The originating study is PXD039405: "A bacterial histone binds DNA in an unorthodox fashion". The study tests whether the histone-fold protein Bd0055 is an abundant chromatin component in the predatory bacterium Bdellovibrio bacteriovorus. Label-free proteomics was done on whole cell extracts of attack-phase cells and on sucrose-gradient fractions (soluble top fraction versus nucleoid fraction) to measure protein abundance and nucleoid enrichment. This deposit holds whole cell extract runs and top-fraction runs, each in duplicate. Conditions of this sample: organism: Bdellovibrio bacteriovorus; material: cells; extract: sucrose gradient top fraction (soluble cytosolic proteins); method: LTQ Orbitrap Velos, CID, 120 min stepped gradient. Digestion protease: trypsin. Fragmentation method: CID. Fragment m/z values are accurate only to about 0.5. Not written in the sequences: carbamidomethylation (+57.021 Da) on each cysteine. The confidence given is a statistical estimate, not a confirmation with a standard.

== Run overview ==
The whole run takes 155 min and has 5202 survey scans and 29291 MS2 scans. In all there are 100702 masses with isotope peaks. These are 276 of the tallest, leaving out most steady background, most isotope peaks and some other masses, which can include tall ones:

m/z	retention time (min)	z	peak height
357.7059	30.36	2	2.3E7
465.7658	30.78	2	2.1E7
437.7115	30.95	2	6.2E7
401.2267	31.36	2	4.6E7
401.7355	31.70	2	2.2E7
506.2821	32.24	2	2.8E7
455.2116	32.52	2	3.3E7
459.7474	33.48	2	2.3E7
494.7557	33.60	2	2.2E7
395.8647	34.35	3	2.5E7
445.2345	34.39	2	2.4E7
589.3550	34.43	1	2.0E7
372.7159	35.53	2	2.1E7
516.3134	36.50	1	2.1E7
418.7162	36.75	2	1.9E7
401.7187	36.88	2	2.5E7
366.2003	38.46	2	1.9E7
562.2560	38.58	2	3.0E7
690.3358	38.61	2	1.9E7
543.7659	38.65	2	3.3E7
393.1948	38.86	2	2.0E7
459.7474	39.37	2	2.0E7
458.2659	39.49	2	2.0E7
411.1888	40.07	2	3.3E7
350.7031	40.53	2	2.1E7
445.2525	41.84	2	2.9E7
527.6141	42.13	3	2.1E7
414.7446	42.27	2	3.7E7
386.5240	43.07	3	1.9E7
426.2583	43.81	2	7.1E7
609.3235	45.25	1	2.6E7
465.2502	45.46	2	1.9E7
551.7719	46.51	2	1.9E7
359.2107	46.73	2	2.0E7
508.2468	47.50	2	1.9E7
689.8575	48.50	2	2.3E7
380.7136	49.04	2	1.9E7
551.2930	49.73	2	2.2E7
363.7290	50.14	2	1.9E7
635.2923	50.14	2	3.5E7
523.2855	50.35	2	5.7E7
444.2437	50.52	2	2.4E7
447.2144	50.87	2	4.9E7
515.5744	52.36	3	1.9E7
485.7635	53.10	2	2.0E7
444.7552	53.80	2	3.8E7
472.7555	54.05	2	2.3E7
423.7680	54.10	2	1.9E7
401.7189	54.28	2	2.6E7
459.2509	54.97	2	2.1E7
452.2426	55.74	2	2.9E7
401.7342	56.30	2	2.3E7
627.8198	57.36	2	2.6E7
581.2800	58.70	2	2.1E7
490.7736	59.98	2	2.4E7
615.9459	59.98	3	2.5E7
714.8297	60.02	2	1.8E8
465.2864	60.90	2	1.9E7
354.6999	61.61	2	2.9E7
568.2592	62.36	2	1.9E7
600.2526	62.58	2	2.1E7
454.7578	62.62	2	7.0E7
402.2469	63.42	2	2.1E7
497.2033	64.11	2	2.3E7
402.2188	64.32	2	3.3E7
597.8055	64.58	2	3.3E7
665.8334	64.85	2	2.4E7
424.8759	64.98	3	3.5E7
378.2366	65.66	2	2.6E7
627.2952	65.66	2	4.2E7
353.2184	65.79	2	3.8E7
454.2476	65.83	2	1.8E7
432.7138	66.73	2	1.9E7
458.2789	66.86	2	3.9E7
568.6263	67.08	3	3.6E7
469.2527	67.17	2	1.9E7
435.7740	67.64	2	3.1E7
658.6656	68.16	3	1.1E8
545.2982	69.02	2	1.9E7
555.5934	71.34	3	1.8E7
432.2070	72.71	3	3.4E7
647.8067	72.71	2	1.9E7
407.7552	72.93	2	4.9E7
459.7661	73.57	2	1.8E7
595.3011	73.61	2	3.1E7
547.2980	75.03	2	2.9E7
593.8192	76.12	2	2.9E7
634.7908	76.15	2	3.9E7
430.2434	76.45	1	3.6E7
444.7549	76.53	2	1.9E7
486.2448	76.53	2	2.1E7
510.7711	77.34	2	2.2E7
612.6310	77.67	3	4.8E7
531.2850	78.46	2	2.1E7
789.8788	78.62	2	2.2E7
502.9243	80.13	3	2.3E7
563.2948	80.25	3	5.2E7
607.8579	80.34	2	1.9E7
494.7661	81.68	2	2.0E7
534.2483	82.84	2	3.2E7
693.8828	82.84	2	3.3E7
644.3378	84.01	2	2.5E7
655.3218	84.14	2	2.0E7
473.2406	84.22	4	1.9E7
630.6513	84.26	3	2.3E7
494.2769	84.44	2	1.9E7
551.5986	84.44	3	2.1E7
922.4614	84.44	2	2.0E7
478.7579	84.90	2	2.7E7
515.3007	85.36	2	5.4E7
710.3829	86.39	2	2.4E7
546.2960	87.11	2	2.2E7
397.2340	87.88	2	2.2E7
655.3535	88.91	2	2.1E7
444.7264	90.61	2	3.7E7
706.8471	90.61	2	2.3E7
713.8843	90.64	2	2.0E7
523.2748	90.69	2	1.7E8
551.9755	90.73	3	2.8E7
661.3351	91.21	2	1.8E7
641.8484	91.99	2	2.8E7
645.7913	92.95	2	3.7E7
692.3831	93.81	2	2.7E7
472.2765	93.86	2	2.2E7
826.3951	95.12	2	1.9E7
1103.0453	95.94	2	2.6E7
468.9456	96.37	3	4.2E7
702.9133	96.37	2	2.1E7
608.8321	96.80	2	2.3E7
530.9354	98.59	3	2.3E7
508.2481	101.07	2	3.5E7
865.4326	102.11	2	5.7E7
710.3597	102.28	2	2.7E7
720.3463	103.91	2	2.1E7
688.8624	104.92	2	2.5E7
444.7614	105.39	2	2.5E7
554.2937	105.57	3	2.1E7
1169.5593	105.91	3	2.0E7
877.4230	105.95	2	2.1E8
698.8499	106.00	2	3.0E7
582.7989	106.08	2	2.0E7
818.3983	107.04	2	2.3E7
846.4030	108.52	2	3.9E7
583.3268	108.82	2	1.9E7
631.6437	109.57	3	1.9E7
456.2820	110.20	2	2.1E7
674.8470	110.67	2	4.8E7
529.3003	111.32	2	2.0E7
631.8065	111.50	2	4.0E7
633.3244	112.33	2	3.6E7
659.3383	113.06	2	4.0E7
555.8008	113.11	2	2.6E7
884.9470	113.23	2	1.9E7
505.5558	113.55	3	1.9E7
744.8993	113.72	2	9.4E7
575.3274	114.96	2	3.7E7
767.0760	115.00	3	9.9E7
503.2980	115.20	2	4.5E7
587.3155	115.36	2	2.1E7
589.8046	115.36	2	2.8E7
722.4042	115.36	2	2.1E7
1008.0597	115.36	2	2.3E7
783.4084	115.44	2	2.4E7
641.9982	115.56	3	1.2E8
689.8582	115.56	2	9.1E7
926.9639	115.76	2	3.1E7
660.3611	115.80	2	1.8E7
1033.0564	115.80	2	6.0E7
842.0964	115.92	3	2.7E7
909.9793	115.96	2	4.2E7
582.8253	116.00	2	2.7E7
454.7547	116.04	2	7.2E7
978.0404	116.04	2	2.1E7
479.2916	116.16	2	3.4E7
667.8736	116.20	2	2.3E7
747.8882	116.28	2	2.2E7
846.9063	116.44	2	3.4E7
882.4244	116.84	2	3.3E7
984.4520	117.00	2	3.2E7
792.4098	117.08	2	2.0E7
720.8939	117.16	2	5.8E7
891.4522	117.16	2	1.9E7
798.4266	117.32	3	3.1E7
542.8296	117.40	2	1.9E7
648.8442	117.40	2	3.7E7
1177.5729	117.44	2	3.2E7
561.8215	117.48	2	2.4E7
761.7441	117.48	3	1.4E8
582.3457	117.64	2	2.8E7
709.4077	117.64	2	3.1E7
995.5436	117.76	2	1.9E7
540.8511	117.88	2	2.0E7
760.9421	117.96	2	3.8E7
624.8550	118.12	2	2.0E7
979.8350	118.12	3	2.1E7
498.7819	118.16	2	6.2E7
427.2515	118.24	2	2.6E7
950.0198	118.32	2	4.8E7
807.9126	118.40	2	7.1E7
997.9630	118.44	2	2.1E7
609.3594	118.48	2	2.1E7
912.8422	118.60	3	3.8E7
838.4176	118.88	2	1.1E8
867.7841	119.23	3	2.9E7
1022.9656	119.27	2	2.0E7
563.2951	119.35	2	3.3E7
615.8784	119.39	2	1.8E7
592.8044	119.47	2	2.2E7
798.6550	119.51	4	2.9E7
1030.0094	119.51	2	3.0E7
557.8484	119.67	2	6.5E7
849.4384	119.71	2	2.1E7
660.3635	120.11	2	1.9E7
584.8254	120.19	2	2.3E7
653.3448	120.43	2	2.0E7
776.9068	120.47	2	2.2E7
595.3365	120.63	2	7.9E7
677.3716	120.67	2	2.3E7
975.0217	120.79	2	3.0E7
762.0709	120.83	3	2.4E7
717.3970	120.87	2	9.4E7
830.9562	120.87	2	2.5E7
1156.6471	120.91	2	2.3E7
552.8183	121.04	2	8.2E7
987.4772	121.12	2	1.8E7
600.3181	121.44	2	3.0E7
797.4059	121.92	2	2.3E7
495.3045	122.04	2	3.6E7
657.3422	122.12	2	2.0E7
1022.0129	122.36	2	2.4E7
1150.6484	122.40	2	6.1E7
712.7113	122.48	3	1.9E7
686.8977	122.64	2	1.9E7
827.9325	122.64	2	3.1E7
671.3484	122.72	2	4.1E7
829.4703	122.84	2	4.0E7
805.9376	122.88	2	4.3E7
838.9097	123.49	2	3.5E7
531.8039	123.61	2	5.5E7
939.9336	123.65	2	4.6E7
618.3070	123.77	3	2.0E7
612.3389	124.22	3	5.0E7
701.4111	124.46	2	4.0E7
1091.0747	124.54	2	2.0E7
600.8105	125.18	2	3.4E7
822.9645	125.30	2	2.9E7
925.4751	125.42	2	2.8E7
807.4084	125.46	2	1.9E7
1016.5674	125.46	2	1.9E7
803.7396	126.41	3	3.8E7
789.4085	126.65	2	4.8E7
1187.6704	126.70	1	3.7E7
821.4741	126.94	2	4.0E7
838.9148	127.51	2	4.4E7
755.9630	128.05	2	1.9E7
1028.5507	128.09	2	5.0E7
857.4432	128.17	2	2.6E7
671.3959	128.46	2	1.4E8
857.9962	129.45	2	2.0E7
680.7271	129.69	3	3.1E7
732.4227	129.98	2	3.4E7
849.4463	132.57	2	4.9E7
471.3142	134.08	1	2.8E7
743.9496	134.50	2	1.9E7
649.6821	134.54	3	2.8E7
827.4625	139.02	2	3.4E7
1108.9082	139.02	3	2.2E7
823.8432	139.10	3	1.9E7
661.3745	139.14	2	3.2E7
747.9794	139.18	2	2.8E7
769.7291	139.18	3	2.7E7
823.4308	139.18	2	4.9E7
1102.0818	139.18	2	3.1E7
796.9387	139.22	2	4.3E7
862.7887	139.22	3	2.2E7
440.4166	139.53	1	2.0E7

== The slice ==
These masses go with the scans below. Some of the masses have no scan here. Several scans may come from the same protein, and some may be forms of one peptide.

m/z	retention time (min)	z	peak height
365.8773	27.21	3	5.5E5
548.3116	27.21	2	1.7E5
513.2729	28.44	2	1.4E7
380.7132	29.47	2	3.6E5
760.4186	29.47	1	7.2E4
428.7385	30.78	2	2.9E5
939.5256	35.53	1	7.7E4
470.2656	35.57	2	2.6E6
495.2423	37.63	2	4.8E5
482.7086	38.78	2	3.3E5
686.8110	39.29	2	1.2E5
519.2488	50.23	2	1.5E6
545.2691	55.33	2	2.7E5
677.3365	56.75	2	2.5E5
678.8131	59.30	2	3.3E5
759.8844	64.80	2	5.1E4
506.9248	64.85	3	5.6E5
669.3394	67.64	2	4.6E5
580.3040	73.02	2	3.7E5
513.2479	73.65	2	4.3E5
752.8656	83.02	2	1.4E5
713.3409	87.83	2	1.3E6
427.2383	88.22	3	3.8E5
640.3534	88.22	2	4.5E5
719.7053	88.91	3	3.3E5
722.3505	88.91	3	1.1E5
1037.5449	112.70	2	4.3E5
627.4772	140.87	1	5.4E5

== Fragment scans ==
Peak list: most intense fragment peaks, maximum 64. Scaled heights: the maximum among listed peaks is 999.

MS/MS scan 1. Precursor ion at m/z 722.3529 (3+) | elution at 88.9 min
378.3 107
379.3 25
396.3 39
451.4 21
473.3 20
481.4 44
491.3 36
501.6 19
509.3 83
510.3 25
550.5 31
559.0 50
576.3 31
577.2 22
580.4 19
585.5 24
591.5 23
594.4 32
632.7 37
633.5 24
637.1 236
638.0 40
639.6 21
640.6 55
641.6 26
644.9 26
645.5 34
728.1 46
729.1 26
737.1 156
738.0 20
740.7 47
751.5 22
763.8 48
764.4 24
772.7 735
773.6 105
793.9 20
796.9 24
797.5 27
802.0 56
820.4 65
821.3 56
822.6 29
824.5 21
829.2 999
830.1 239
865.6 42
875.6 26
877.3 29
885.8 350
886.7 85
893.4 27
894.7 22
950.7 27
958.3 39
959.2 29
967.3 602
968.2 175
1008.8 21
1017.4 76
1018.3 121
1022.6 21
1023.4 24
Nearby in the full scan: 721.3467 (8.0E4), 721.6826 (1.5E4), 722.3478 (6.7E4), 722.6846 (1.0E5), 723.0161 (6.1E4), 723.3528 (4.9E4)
Call: MTYIIAEAGVNHNGSLEM(ox)AK, 0.99
Identified fragments: y16(2+) (829.2), y15(2+) (772.7), y18(2+) (967.3), y17(2+) (885.8), y12(2+) (637.1), y14(2+) (737.1), b3-18 (378.3), b4 (509.3), b3 (396.3), b7 (822.6), b8 (893.4), b4 isotope (510.3), b3-18 isotope (379.3), y7 (751.5)

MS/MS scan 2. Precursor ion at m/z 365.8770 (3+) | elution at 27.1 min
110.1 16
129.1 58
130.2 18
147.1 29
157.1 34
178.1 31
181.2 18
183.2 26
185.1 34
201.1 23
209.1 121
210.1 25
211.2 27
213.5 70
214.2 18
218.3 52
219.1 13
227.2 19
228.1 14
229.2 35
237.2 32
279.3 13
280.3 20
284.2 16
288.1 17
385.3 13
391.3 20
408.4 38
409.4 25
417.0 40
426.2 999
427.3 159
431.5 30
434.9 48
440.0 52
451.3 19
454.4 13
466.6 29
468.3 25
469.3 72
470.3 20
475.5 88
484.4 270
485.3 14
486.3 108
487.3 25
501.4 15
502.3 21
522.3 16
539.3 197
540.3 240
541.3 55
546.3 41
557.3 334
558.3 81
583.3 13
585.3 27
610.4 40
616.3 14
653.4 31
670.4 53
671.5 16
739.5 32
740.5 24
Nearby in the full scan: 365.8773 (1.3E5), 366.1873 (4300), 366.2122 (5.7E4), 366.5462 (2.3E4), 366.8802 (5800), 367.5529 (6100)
Call: KVEEAIAHAK, 0.99
Identified fragments: y4 (426.2), b5 (557.3), y9(2+) (484.4), b5-17 (540.3), y5 (539.3), y4 isotope (427.3), b4 (486.3), b9(2+) or y9-18(2+) (475.5), b5 isotope (558.3), b4-17 (469.3), y1-18 (129.1), b5-17 isotope (541.3), b6 (670.4), y2 (218.3), y8(2+) (434.9), y6 (610.4), y7 (739.5), y3(2+) (178.1), y1 (147.1), b2-17 (211.2), b4-18 (468.3), b4 isotope (487.3), y2-17 (201.1), b4-17 isotope (470.3), b6 isotope (671.5)

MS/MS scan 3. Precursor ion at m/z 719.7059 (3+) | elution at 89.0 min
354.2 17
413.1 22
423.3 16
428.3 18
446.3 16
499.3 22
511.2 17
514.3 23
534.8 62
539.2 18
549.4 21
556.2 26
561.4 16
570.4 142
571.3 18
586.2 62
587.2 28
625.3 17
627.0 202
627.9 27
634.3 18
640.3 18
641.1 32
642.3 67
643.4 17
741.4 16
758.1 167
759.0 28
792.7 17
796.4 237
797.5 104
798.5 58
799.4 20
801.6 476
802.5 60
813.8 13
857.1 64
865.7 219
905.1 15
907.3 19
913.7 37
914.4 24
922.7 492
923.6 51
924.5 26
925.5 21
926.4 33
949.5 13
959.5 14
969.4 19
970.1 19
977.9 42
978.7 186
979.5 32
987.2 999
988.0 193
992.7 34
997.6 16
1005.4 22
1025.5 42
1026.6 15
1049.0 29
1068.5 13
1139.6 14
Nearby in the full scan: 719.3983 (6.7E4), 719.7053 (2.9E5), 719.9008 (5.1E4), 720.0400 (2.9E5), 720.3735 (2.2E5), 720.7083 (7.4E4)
Call: AIENQSYVIAAAQGGTHTGLR, 0.99
Identified fragments: y19(2+) (987.2), y18(2+) (922.7), y16(2+) (801.6), y17(2+) (865.7), y13(2+) (627.0), y15(2+) (758.1), y12(2+) (570.4), b5 (556.2), y10(2+) (499.3)

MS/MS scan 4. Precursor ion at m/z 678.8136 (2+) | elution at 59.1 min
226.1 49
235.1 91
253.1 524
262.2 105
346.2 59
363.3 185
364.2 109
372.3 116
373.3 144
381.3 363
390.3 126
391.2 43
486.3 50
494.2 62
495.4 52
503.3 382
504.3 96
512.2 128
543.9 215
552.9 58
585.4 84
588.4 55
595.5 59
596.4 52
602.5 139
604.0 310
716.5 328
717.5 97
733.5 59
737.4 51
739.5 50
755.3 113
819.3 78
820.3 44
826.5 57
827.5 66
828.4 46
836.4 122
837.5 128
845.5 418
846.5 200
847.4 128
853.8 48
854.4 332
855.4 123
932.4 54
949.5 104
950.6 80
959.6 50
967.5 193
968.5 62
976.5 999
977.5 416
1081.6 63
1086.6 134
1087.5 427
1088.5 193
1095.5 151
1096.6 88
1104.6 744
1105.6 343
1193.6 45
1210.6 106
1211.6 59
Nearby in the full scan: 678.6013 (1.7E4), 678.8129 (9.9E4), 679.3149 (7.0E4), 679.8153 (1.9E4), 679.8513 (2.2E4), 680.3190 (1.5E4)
Call: DHQMENVLQDK, 0.99
Identified fragments: y8 (976.5), y9 (1104.6), b2 (253.1), y7 (845.5), y8 isotope (977.5), y4 (503.3), b3 (381.3), y9 isotope (1105.6), b7 (854.4), y6 (716.5), y9-18(2+) (543.9), y7 isotope (846.5), b8 (967.5), b3-18 (363.3), b9 (1095.5), y3-17 (373.3), y5 (602.5), y9-18 (1086.6), b4 (512.2), y3 (390.3), b7 isotope (855.4), b7-18 (836.4), y3-18 (372.3), b6 (755.3), b10 (1210.6), y2 (262.2), b8-18 (949.5), y6 isotope (717.5), y4 isotope (504.3), b2-18 (235.1), b9 isotope (1096.6), y5-17 (585.4), b8-18 isotope (950.6), y7-18 (827.5), b8 isotope (968.5), b4-18 (494.2), b10 isotope (1211.6), y9(2+) (552.9), a7 (826.5), b6-18 (737.4), y4-17 (486.3), y8-17 (959.6), b10-17 (1193.6), y3 isotope (391.2)

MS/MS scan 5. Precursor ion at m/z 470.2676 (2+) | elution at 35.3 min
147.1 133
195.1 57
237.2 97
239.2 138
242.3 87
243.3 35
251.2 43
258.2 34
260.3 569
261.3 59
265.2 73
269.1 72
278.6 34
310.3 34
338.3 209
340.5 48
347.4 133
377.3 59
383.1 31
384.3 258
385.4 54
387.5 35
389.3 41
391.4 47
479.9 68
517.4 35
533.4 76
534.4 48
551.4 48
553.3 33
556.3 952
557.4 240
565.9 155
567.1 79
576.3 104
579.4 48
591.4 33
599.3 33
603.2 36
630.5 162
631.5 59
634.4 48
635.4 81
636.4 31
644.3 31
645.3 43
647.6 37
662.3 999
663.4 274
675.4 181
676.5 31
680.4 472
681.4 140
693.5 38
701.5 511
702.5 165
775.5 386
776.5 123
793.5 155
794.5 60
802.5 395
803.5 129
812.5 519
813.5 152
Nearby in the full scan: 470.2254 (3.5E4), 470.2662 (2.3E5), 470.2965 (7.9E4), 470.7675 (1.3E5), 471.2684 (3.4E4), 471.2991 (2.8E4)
Call: HTALQEIK, 0.99
Identified fragments: b6-18 (662.3), y2 (260.3), y6 (701.5), b6 (680.4), y7 (802.5), b7-18 (775.5), y6 isotope (702.5), y5 (630.5), b7 (793.5), b6 isotope (681.4), b2 (239.2), y1 (147.1), y7 isotope (803.5), b7-18 isotope (776.5), y2-18 (242.3), b5-18 (533.4), b7 isotope (794.5), y5 isotope (631.5), b5 (551.4), y3 (389.3), y4 (517.4), b3 (310.3)

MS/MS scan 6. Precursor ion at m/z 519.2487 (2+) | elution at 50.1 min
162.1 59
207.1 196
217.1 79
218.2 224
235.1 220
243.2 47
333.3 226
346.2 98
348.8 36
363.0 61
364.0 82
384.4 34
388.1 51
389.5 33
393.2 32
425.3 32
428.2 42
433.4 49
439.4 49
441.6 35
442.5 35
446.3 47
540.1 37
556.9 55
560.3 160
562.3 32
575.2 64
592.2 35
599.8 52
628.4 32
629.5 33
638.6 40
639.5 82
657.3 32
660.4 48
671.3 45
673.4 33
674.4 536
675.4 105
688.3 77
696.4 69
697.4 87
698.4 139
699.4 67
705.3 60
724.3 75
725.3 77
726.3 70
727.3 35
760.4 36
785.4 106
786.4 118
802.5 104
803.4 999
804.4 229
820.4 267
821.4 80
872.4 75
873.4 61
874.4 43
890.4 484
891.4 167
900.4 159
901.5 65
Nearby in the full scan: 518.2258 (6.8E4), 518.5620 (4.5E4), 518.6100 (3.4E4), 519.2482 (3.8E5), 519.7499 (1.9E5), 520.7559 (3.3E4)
Call: FSENNLDAK, 0.99
Identified fragments: y7 (803.4), y6 (674.4), y8 (890.4), b7 (820.4), y7 isotope (804.4), y3 (333.3), y2 (218.2), b2 (235.1), a2 (207.1), b8 (891.4), y5 (560.3), y7-17 (786.4), y7-18 (785.4), y6 isotope (675.4), b3-18 (346.2), b7 isotope (821.4), b2-18 (217.1), b6-17 (688.3), y8-18 (872.4), b5-17 (575.2), b6 (705.3), y4 (446.3), y4-18 (428.2), b5 (592.2), y6-17 (657.3)

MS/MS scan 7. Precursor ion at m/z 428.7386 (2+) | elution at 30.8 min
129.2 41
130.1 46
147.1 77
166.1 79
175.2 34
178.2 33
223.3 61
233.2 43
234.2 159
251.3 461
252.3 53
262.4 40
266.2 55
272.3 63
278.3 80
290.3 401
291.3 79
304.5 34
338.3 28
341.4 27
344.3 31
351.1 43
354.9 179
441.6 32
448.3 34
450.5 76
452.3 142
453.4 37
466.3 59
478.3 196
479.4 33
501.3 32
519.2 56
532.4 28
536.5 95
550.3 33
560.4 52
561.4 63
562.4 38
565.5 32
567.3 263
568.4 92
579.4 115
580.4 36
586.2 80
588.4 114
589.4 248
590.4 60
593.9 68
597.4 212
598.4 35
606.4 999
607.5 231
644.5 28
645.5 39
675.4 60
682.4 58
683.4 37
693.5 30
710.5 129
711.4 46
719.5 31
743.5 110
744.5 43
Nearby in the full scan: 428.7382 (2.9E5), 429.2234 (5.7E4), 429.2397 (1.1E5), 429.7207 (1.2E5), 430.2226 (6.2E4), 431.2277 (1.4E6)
Call: IHQSLMK, 0.99
Identified fragments: y5 (606.4), b2 (251.3), b5(2+) (290.3), y5-17 (589.4), y5 isotope (607.5), y4 (478.3), b6 (710.5), b5 (579.4), y5-18 (588.4), y6 (743.5), y2 (278.3), y1 (147.1), b5-18 (561.4), a2 (223.3), y5-17 isotope (590.4), b4 (466.3), a6 (682.4), b6 isotope (711.4), y1-17 (130.1), b2-18 (233.2), y6 isotope (744.5), y1-18 (129.2), b5 isotope (580.4), b4-18 (448.3), y4 isotope (479.4), b6-17 (693.5)

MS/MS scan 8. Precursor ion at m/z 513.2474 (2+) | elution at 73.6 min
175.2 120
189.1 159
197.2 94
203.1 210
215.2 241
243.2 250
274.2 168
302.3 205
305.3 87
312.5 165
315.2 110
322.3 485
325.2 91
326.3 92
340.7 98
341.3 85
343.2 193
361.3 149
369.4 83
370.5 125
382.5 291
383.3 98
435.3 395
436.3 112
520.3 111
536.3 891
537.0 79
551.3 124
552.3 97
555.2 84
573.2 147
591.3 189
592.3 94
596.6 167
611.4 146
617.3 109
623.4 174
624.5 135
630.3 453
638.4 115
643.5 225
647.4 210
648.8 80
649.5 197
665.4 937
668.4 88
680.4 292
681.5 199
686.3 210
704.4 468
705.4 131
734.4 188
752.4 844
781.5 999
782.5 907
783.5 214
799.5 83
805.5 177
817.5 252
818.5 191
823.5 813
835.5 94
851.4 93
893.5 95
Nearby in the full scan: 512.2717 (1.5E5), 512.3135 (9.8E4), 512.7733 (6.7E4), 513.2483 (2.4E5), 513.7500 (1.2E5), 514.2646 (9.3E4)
Call: SDASETLFR, 0.99
Identified fragments: y5 (665.4), y4 (536.3), y6 (752.4), y7 (823.5), y2 (322.3), b7 (704.4), y3 (435.3), b2 (203.1), b7-18 (686.3), y5-18 (647.4), b4-18 (343.2), b6 (591.3), y6-18 (734.4), y7-18 (805.5), b3 (274.2), b6-18 (573.2), b7 isotope (705.4), y1 (175.2), y3 isotope (436.3), b6 isotope (592.3), b8 (851.4)

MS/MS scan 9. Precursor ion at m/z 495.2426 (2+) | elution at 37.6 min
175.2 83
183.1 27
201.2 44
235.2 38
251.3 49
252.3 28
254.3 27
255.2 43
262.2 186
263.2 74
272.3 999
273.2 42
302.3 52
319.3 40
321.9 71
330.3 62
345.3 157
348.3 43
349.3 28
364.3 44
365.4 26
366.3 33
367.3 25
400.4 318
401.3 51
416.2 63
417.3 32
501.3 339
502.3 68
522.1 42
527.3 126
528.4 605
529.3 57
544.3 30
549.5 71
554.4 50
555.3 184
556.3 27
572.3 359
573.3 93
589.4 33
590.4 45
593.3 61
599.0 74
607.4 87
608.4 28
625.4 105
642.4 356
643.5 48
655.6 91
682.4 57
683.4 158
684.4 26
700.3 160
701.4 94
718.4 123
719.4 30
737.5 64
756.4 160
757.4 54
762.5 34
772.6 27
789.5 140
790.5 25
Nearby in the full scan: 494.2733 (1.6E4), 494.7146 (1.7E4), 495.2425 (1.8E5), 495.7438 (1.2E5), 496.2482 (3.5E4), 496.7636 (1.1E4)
Call: EAFNGAQPR, 0.99
Identified fragments: y2 (272.3), y5 (528.4), b6-18 (572.3), y6 (642.4), b5-18 (501.3), y3 (400.4), b7-18 (700.3), y7 (789.5), b7 (718.4), y6-17 (625.4), y1 (175.2), b3-18 (330.3), y5 isotope (529.3), y3 isotope (401.3), y6 isotope (643.5), b6 (590.4), b2 (201.2), y2-17 (255.2), b3 (348.3), b7 isotope (719.4), b2-18 (183.1), y2-18 (254.3), y7 isotope (790.5)

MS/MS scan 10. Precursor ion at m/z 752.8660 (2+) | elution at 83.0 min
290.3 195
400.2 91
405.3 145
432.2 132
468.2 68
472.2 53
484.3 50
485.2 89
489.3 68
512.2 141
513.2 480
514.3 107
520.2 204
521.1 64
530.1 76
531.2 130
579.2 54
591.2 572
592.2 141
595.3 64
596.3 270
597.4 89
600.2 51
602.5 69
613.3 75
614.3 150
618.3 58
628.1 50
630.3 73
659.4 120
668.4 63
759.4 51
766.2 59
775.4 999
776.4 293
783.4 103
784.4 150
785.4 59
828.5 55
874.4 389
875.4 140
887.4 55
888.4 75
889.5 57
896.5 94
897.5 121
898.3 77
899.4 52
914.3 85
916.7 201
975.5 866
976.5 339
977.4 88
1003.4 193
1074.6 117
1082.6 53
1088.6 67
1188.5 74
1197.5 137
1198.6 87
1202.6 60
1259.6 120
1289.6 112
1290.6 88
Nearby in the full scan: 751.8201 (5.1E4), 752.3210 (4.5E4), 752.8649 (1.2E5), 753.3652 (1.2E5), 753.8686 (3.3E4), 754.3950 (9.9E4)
Call: QSSNITVALADDDR, 0.99
Identified fragments: y7 (775.4), y9 (975.5), y5 (591.2), b5-17 (513.2), y8 (874.4), y9 isotope (976.5), y7 isotope (776.4), y4 (520.2), y2 (290.3), b8-17 (784.4), b6-17 (614.3), y3 (405.3), b5-18 (512.2), y5 isotope (592.2), y8 isotope (875.4), b12-18 (1197.5), b9-17 (897.5), y12 (1289.6), b5-17 isotope (514.3), b8-18 (783.4), b9-18 (896.5), b4-17 (400.2), y12 isotope (1290.6), b12-18 isotope (1198.6), b9-17 isotope (898.3), b6-18 (613.3), y10 (1088.6), y4 isotope (521.1), y11 (1202.6), b8-17 isotope (785.4), b11-18 (1082.6)

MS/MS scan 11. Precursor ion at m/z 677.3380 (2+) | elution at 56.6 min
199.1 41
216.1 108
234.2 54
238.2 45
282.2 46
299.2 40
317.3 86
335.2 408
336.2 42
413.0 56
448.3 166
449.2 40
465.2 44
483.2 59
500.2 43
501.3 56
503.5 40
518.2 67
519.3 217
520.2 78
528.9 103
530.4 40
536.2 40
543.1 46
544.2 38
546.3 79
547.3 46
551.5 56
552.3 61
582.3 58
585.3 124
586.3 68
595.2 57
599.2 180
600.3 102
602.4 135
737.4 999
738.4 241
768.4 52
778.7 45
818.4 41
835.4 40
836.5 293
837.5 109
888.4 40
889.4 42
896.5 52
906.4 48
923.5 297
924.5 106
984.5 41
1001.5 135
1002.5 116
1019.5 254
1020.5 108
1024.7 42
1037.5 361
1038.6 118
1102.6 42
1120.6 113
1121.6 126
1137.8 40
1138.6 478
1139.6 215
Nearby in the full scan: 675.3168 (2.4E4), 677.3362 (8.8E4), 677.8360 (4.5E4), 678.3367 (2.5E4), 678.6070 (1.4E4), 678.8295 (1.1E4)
Call: SQTNSVAM(ox)AITSK, 0.99
Identified fragments: y7 (737.4), y11 (1138.6), y3 (335.2), y10 (1037.5), y9 (923.5), y8 (836.5), b10 (1019.5), y7 isotope (738.4), y5 (519.3), y11 isotope (1139.6), b6-18 (599.2), y4 (448.3), b10-18 (1001.5), y11-17 (1121.6), y10 isotope (1038.6), b11 (1120.6), y8 isotope (837.5), b2 (216.1), y9 isotope (924.5), b3 (317.3), y5 isotope (520.2), b5 (518.2), b5-17 (501.3), y2 (234.2), b9 (906.4), b5-18 (500.2), b11-18 (1102.6), b9-17 (889.4), b8-17 (818.4), b2-17 (199.1), b3-18 (299.2), b9-18 (888.4), y4 isotope (449.2), b8 (835.4)

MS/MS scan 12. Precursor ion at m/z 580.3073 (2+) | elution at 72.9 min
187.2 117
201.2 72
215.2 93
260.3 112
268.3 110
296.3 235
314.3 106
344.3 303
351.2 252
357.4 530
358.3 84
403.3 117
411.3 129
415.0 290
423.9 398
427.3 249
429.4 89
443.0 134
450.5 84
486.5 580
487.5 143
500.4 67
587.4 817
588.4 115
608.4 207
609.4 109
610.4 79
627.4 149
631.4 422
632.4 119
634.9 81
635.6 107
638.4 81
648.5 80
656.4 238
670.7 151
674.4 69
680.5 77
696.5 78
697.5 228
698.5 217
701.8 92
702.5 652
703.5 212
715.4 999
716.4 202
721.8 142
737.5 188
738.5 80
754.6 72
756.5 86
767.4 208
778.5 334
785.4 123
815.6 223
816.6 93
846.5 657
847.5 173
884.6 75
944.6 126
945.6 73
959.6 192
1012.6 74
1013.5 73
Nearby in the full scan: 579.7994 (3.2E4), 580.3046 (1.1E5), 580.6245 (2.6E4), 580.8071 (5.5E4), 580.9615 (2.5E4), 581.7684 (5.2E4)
Call: EAIMQTEPLK, 0.99
Identified fragments: y6 (715.4), y5 (587.4), y7 (846.5), y4 (486.5), y3 (357.4), y7(2+) (423.9), b4-18 (427.3), b6-18 (656.4), b3-18 (296.3), y6-18 (697.5), y6 isotope (716.4), y8 (959.6), y7 isotope (847.5), y4 isotope (487.5), b7-18 (785.4), y5 isotope (588.4), y2 (260.3), b3 (314.3), y9-18 (1012.6), b2 (201.2), b6 (674.4)

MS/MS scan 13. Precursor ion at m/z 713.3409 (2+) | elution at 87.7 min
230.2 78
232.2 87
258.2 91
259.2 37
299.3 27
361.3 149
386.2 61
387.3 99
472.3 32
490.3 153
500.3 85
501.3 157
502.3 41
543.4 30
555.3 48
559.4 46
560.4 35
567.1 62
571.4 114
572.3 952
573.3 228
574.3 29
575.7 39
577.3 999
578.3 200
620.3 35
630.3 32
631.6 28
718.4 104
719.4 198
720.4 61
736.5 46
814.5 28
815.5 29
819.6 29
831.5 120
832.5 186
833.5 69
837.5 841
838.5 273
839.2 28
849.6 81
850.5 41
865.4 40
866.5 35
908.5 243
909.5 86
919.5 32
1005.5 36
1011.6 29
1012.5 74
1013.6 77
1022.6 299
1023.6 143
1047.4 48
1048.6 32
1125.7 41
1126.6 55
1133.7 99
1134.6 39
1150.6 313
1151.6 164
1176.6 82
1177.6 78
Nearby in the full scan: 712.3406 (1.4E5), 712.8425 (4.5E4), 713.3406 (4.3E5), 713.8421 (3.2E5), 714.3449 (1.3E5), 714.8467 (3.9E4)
Call: QFQNAFISEEGR, 0.99
Identified fragments: y5 (577.3), b5-17 (572.3), y7 (837.5), y10 (1150.6), y9 (1022.6), y7 isotope (838.5), y8 (908.5), b5-17 isotope (573.3), y5 isotope (578.3), b6-17 (719.4), b7-17 (832.5), y10 isotope (1151.6), b4-17 (501.3), y4 (490.3), y3 (361.3), y9 isotope (1023.6), b7-18 (831.5), b5-18 (571.4), b6-18 (718.4), b3-17 (387.3), b2-18 (258.2), y2 (232.2), y8 isotope (909.5), b4-18 (500.3), b10-18 (1176.6), b7 (849.6), b7-17 isotope (833.5), b6-17 isotope (720.4), b3-18 (386.2), y5-18 (559.4), b6 (736.5), b4-17 isotope (502.3), b7 isotope (850.5), y9-17 (1005.5), y4-18 (472.3), b8-17 (919.5)

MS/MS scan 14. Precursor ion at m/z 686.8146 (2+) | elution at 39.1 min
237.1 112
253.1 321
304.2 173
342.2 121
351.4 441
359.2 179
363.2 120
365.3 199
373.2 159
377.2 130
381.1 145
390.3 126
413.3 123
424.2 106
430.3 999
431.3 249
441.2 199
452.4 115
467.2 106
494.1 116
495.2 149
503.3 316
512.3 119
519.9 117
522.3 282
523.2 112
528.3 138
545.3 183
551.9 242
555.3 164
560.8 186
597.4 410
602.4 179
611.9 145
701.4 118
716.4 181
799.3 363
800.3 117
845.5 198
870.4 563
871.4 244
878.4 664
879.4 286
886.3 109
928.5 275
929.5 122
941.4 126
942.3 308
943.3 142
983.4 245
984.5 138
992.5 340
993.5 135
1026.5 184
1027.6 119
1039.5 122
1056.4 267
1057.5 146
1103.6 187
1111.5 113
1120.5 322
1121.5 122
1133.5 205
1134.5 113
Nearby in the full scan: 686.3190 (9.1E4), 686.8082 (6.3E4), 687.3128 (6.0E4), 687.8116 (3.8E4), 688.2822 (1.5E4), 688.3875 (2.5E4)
Compared with scan 4, the neutral mass is about 16.00 Da heavier. Shared peaks include scan 4's b2, b3, y3, y4, y5, y6 and y7. Shifted by that mass: scan 4's b4 to 528.3, b7 to 870.4, b8 to 983.4, b9 to 1111.5, y8 to 992.5.
Call: DHQM(ox)ENVLQDK, 0.99
Identified fragments: b7 (870.4), y8 (992.5), y9 (1120.5), b2 (253.1), y4 (503.3), b8 (983.4), b7 isotope (871.4), y7 (845.5), y9-17 (1103.6), y9(2+) (560.8), y6 (716.4), y5 (602.4), y3-17 (373.2), b3 (381.1), b4 (528.3), b8 isotope (984.5), y8 isotope (993.5), y3 (390.3), y9 isotope (1121.5), b3-18 (363.2), b9 (1111.5)

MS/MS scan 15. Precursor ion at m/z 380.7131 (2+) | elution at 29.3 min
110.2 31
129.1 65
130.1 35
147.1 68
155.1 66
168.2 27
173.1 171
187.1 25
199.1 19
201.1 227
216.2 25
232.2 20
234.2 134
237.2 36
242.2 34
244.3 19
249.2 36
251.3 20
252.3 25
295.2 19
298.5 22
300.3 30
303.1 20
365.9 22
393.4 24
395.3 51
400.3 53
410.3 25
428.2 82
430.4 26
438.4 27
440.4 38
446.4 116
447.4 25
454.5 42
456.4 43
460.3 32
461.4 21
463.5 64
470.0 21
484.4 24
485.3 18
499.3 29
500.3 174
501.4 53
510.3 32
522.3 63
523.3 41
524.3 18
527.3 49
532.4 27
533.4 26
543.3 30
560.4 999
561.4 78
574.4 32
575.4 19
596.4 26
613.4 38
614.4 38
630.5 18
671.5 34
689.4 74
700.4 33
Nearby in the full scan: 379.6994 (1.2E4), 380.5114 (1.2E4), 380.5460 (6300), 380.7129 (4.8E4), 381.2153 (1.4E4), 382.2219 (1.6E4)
Call: AENIVSK, 0.99
Identified fragments: y5 (560.4), b2 (201.1), a2 (173.1), y2 (234.2), y4 (446.4), b4 (428.2), y5 isotope (561.4), y6 (689.4), y1 (147.1), y1-18 (129.1), b5 (527.3), y6-18 (671.5), b5-17 (510.3), y5-17 (543.3), b6-18 (596.4), y2-18 (216.2), y4 isotope (447.4), b4-18 (410.3)

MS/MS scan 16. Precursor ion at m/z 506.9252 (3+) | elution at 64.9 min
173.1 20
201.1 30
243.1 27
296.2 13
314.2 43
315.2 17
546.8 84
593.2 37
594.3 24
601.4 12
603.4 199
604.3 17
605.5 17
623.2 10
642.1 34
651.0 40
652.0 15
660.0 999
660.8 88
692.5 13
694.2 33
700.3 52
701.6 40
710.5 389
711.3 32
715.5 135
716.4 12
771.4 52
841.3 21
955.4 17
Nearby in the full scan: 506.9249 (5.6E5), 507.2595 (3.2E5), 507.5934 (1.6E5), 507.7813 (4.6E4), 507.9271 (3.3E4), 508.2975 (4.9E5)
Call: VTILHCTTDYPAK, 0.99
Identified fragments: y11(2+) (660.0), y12(2+) (710.5), y10(2+) (603.4), y9(2+) (546.8), b3 (314.2), y5 (593.2), y6 (694.2), a2 (173.1), y8 (955.4)

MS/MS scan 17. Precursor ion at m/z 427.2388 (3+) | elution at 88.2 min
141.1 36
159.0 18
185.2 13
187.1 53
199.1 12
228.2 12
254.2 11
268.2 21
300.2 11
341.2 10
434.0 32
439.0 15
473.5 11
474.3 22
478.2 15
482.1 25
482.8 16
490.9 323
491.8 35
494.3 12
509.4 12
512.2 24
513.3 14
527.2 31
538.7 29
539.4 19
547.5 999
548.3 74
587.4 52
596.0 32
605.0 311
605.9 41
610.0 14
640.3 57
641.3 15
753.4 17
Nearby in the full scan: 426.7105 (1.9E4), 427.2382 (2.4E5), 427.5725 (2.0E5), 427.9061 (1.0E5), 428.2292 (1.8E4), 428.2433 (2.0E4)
Call: ADINLLQDHLK, 0.99
Identified fragments: y9(2+) (547.5), y8(2+) (490.9), y10(2+) (605.0), b2 (187.1), b5 (527.2), y4 (512.2)

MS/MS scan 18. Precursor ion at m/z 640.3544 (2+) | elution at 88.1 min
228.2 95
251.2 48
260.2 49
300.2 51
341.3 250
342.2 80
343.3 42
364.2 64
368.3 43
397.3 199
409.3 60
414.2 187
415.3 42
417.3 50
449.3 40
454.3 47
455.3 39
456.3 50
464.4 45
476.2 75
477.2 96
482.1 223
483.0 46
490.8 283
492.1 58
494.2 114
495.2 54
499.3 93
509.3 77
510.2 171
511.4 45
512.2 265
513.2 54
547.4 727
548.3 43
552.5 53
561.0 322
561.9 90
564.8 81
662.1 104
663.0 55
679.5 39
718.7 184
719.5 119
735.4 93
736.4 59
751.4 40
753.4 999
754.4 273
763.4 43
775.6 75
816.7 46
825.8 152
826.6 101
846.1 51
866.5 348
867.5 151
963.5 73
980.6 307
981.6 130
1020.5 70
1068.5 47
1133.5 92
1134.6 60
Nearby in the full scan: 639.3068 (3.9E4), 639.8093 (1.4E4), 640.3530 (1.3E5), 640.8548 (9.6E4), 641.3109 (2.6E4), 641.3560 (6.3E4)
Same neutral mass as scan 17, at another charge and at about the same time. The peaks in common include scan 17's y4, y8(2+) and y9(2+).
Call: ADINLLQDHLK, 0.99
Identified fragments: y6 (753.4), y9(2+) (547.4), y7 (866.5), y8 (980.6), y8(2+) (490.8), y6 isotope (754.4), y4 (512.2), y3 (397.3), b4 (414.2), b5-17 (510.2), y7 isotope (867.5), y8 isotope (981.6), y4-18 (494.2), a5 (499.3), y6-18 (735.4), b10 (1133.5), b5-18 (509.3), y8-17 (963.5), b9 (1020.5), b10 isotope (1134.6), y4 isotope (513.2), b3 (300.2), y2 (260.2), b5-17 isotope (511.4), b4 isotope (415.3), b7-17 (751.4)

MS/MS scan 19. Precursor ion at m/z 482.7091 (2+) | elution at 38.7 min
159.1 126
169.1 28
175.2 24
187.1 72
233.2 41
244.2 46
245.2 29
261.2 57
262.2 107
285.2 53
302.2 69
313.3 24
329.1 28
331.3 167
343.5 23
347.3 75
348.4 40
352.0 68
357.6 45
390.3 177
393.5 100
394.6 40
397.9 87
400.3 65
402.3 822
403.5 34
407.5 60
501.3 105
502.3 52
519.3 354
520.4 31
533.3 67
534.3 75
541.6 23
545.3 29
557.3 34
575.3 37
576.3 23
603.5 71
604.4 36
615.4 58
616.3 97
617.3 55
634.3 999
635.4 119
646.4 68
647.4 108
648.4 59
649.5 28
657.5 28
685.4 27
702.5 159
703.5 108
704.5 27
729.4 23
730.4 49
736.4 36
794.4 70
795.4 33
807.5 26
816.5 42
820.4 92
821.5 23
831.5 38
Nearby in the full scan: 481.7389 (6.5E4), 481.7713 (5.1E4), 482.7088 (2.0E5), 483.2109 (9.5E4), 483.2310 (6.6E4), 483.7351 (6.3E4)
Call: SGWDEQSR, 0.99
Identified fragments: y5 (634.3), y4 (519.3), y3 (390.3), b3 (331.3), Imm-W (159.1), y5 isotope (635.4), y2 (262.2), y4-18 (501.3), y5-18 (616.3), y6 (820.4), y2-18 (244.2), b5 (575.3), b5-18 (557.3), y4 isotope (520.4), b6-18 (685.4), b3-18 (313.3), y1 (175.2), y6 isotope (821.5)

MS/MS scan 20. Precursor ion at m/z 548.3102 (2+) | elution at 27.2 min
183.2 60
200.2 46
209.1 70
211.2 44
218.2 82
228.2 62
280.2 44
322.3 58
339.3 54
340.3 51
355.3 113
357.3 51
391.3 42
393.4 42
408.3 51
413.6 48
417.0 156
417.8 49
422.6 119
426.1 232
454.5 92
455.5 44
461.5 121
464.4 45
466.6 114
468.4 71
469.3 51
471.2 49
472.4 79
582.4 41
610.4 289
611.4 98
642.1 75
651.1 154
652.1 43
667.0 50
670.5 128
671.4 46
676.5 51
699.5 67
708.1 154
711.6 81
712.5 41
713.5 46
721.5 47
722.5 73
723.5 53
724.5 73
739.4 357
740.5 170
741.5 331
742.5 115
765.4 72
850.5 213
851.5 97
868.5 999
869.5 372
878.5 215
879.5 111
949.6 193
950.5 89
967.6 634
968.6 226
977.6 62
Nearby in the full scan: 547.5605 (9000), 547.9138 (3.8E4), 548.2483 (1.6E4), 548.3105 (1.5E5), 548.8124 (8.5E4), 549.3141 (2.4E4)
Same neutral mass as scan 2, in a different charge state and at about the same time. The peaks in common include that scan's b6, y2, y6 and y7.
Call: KVEEAIAHAK, 0.99
Identified fragments: y8 (868.5), y9 (967.6), y8 isotope (869.5), y7 (739.4), b7 (741.5), y6 (610.4), y9 isotope (968.6), b8 (878.5), y8-18 or a8 (850.5), b9 (949.6), y7 isotope (740.5), b6 (670.5), b7 isotope (742.5), y3 (355.3), b8 isotope (879.5), y6 isotope (611.4), y2 (218.2), y7-17 (722.5), b7-17 (724.5), b4-18 (468.4), b2 (228.2), b3-18 (339.3), b3 (357.3), y4-18 (408.3), y7-18 (721.5), b6 isotope (671.4), a7 (713.5), b2-17 (211.2)

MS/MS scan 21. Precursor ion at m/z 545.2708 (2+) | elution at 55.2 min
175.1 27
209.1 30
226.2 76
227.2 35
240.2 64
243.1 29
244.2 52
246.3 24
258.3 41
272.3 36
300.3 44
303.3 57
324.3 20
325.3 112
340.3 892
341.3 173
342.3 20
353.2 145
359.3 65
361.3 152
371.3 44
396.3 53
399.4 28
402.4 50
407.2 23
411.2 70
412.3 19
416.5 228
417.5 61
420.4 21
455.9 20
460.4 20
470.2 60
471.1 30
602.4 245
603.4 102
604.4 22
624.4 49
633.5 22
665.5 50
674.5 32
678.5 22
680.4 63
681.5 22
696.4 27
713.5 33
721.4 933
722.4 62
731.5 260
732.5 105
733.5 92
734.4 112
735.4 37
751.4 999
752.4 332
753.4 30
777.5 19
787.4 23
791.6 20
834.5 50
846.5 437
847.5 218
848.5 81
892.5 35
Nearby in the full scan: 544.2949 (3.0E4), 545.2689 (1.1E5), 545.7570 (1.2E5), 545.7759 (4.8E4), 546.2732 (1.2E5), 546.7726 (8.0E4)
Call: DKDEWLQR, 0.99
Identified fragments: y6 (846.5), y5 (731.5), y4 (602.4), y3 (416.5), y6 isotope (847.5), y5 isotope (732.5), y4 isotope (603.4), b2-18 (226.2), b3 (359.3), y3 isotope (417.5), b4-18 (470.2), y2 (303.3), b2 (244.2), y5-18 (713.5), b5 (674.5), y3-17 (399.4), y1 (175.1), b6 (787.4)

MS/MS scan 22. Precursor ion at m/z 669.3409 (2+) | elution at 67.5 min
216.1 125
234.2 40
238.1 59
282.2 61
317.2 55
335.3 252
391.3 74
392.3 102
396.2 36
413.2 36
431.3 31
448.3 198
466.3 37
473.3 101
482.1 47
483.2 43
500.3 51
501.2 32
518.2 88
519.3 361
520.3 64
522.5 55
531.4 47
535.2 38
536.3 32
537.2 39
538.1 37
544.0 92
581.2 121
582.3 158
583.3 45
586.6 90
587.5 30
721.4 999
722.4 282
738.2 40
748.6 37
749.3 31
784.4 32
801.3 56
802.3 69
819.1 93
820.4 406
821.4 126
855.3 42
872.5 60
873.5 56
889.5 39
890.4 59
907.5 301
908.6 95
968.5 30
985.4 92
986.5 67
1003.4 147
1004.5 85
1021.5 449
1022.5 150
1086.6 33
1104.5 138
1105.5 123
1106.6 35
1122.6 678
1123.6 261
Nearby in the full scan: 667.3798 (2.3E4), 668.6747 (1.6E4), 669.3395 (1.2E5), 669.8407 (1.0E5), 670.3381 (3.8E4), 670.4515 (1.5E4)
Relative to scan 11, this peptide measures about 15.99 Da lighter. Recurring here: that scan's b2, b5, y2, y3, y4 and y5. Moved by the same mass: scan 11's b10 to 1003.4, b11 to 1104.5, y7 to 721.4, y8 to 820.4, y9 to 907.5.
Call: SQTNSVAMAITSK, 0.99
Identified fragments: y7 (721.4), y11 (1122.6), y10 (1021.5), y8 (820.4), y5 (519.3), y9 (907.5), y7 isotope (722.4), y11 isotope (1123.6), y3 (335.3), y4 (448.3), y10 isotope (1022.5), b10 (1003.4), b11 (1104.5), y8 isotope (821.4), b2 (216.1), y9 isotope (908.6), b10-18 (985.4), b5 (518.2), b8-17 (802.3), y5 isotope (520.3), b9-18 (872.5), b8-18 (801.3), b5-18 (500.3), y2 (234.2), y9-18 (889.5), b4-18 (413.2), b11-18 (1086.6)

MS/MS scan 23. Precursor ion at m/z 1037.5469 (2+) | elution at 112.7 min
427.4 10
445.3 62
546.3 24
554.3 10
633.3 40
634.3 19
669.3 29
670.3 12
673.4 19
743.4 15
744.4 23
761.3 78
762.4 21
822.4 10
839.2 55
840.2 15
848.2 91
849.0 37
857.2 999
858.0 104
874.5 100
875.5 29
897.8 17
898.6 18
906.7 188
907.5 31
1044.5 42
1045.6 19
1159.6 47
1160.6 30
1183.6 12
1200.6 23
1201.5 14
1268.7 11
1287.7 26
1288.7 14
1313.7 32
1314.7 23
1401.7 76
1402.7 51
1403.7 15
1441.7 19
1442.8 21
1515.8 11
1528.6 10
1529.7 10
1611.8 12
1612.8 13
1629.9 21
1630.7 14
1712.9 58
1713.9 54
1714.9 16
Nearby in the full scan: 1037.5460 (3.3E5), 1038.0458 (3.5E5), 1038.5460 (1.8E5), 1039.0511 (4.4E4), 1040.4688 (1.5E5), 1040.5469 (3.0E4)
Call: VYVPTLNQDGIIQSTPNSK, 0.99
Identified fragments: y16(2+) (857.2), y17(2+) (906.7), y8 (874.5), y16-18(2+) (848.2), y7 (761.3), y13 (1401.7), y4 (445.3), y16 (1712.9), y16 isotope (1713.9), y13 isotope (1402.7), y11 (1159.6), y10 (1044.5), y6 (633.3), b12 (1313.7), y11 isotope (1160.6), y8 isotope (875.5), y12 (1287.7), y5 (546.3), b12 isotope (1314.7), b11 (1200.6), y7-17 (744.4), y7 isotope (762.4), b15 (1629.9), y6 isotope (634.3), b6 (673.4), y10 isotope (1045.6), y12 isotope (1288.7), b11 isotope (1201.5), b15-18 (1611.8)

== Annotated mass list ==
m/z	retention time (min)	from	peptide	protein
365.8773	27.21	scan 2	KVEEAIAHAK	mutS
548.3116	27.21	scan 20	KVEEAIAHAK	mutS
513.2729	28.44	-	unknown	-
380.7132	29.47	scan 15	AENIVSK	neuB
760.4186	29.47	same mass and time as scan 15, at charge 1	AENIVSK	neuB
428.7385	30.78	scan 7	IHQSLMK	mutS
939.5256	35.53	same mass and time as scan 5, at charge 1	HTALQEIK	mutS
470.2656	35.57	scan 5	HTALQEIK	mutS
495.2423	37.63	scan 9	EAFNGAQPR	Putative amidohydrolase (Q6MPB5)
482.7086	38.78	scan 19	SGWDEQSR	mutS
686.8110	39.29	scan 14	DHQM(ox)ENVLQDK	mutS
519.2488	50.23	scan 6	FSENNLDAK	neuB
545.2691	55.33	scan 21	DKDEWLQR	mutS
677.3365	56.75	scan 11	SQTNSVAM(ox)AITSK	atpF
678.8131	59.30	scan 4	DHQMENVLQDK	mutS
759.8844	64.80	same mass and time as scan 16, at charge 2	VTILHCTTDYPAK	neuB
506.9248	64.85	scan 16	VTILHCTTDYPAK	neuB
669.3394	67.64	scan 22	SQTNSVAMAITSK	atpF
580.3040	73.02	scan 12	EAIMQTEPLK	mutS
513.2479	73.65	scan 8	SDASETLFR	mutS
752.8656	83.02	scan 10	QSSNITVALADDDR	mutS
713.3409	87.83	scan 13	QFQNAFISEEGR	neuB
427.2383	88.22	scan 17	ADINLLQDHLK	mutS
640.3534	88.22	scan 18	ADINLLQDHLK	mutS
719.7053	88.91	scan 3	AIENQSYVIAAAQGGTHTGLR	Putative amidohydrolase (Q6MPB5)
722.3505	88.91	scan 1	MTYIIAEAGVNHNGSLEM(ox)AK	neuB
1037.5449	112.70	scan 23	VYVPTLNQDGIIQSTPNSK	mutS
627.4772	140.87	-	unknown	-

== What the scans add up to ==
- Scans 1, 6, 13, 15 and 16: 5 peptides of Putative N-acetylneuraminic acid synthetase (neuB, Q6MMF1). These scans cover residues 1-20, 41-47, 172-183, 190-202 and 317-325 of its 356 residues.
- Scans 2, 4, 5, 7, 8, 10, 12, 14, 17, 18, 19, 20, 21 and 23: 11 peptides of Endonuclease MutS2 (mutS, Q6MNH7). These scans cover residues 27-36, 115-121, 141-149, 171-181, 449-456, 525-535, 558-565, 573-582, 590-597, 631-649 and 684-697 of its 776 residues.
- Scans 3 and 9: 2 peptides of Putative amidohydrolase (Bd0943, Q6MPB5). These scans cover residues 31-39 and 198-218 of its 276 residues.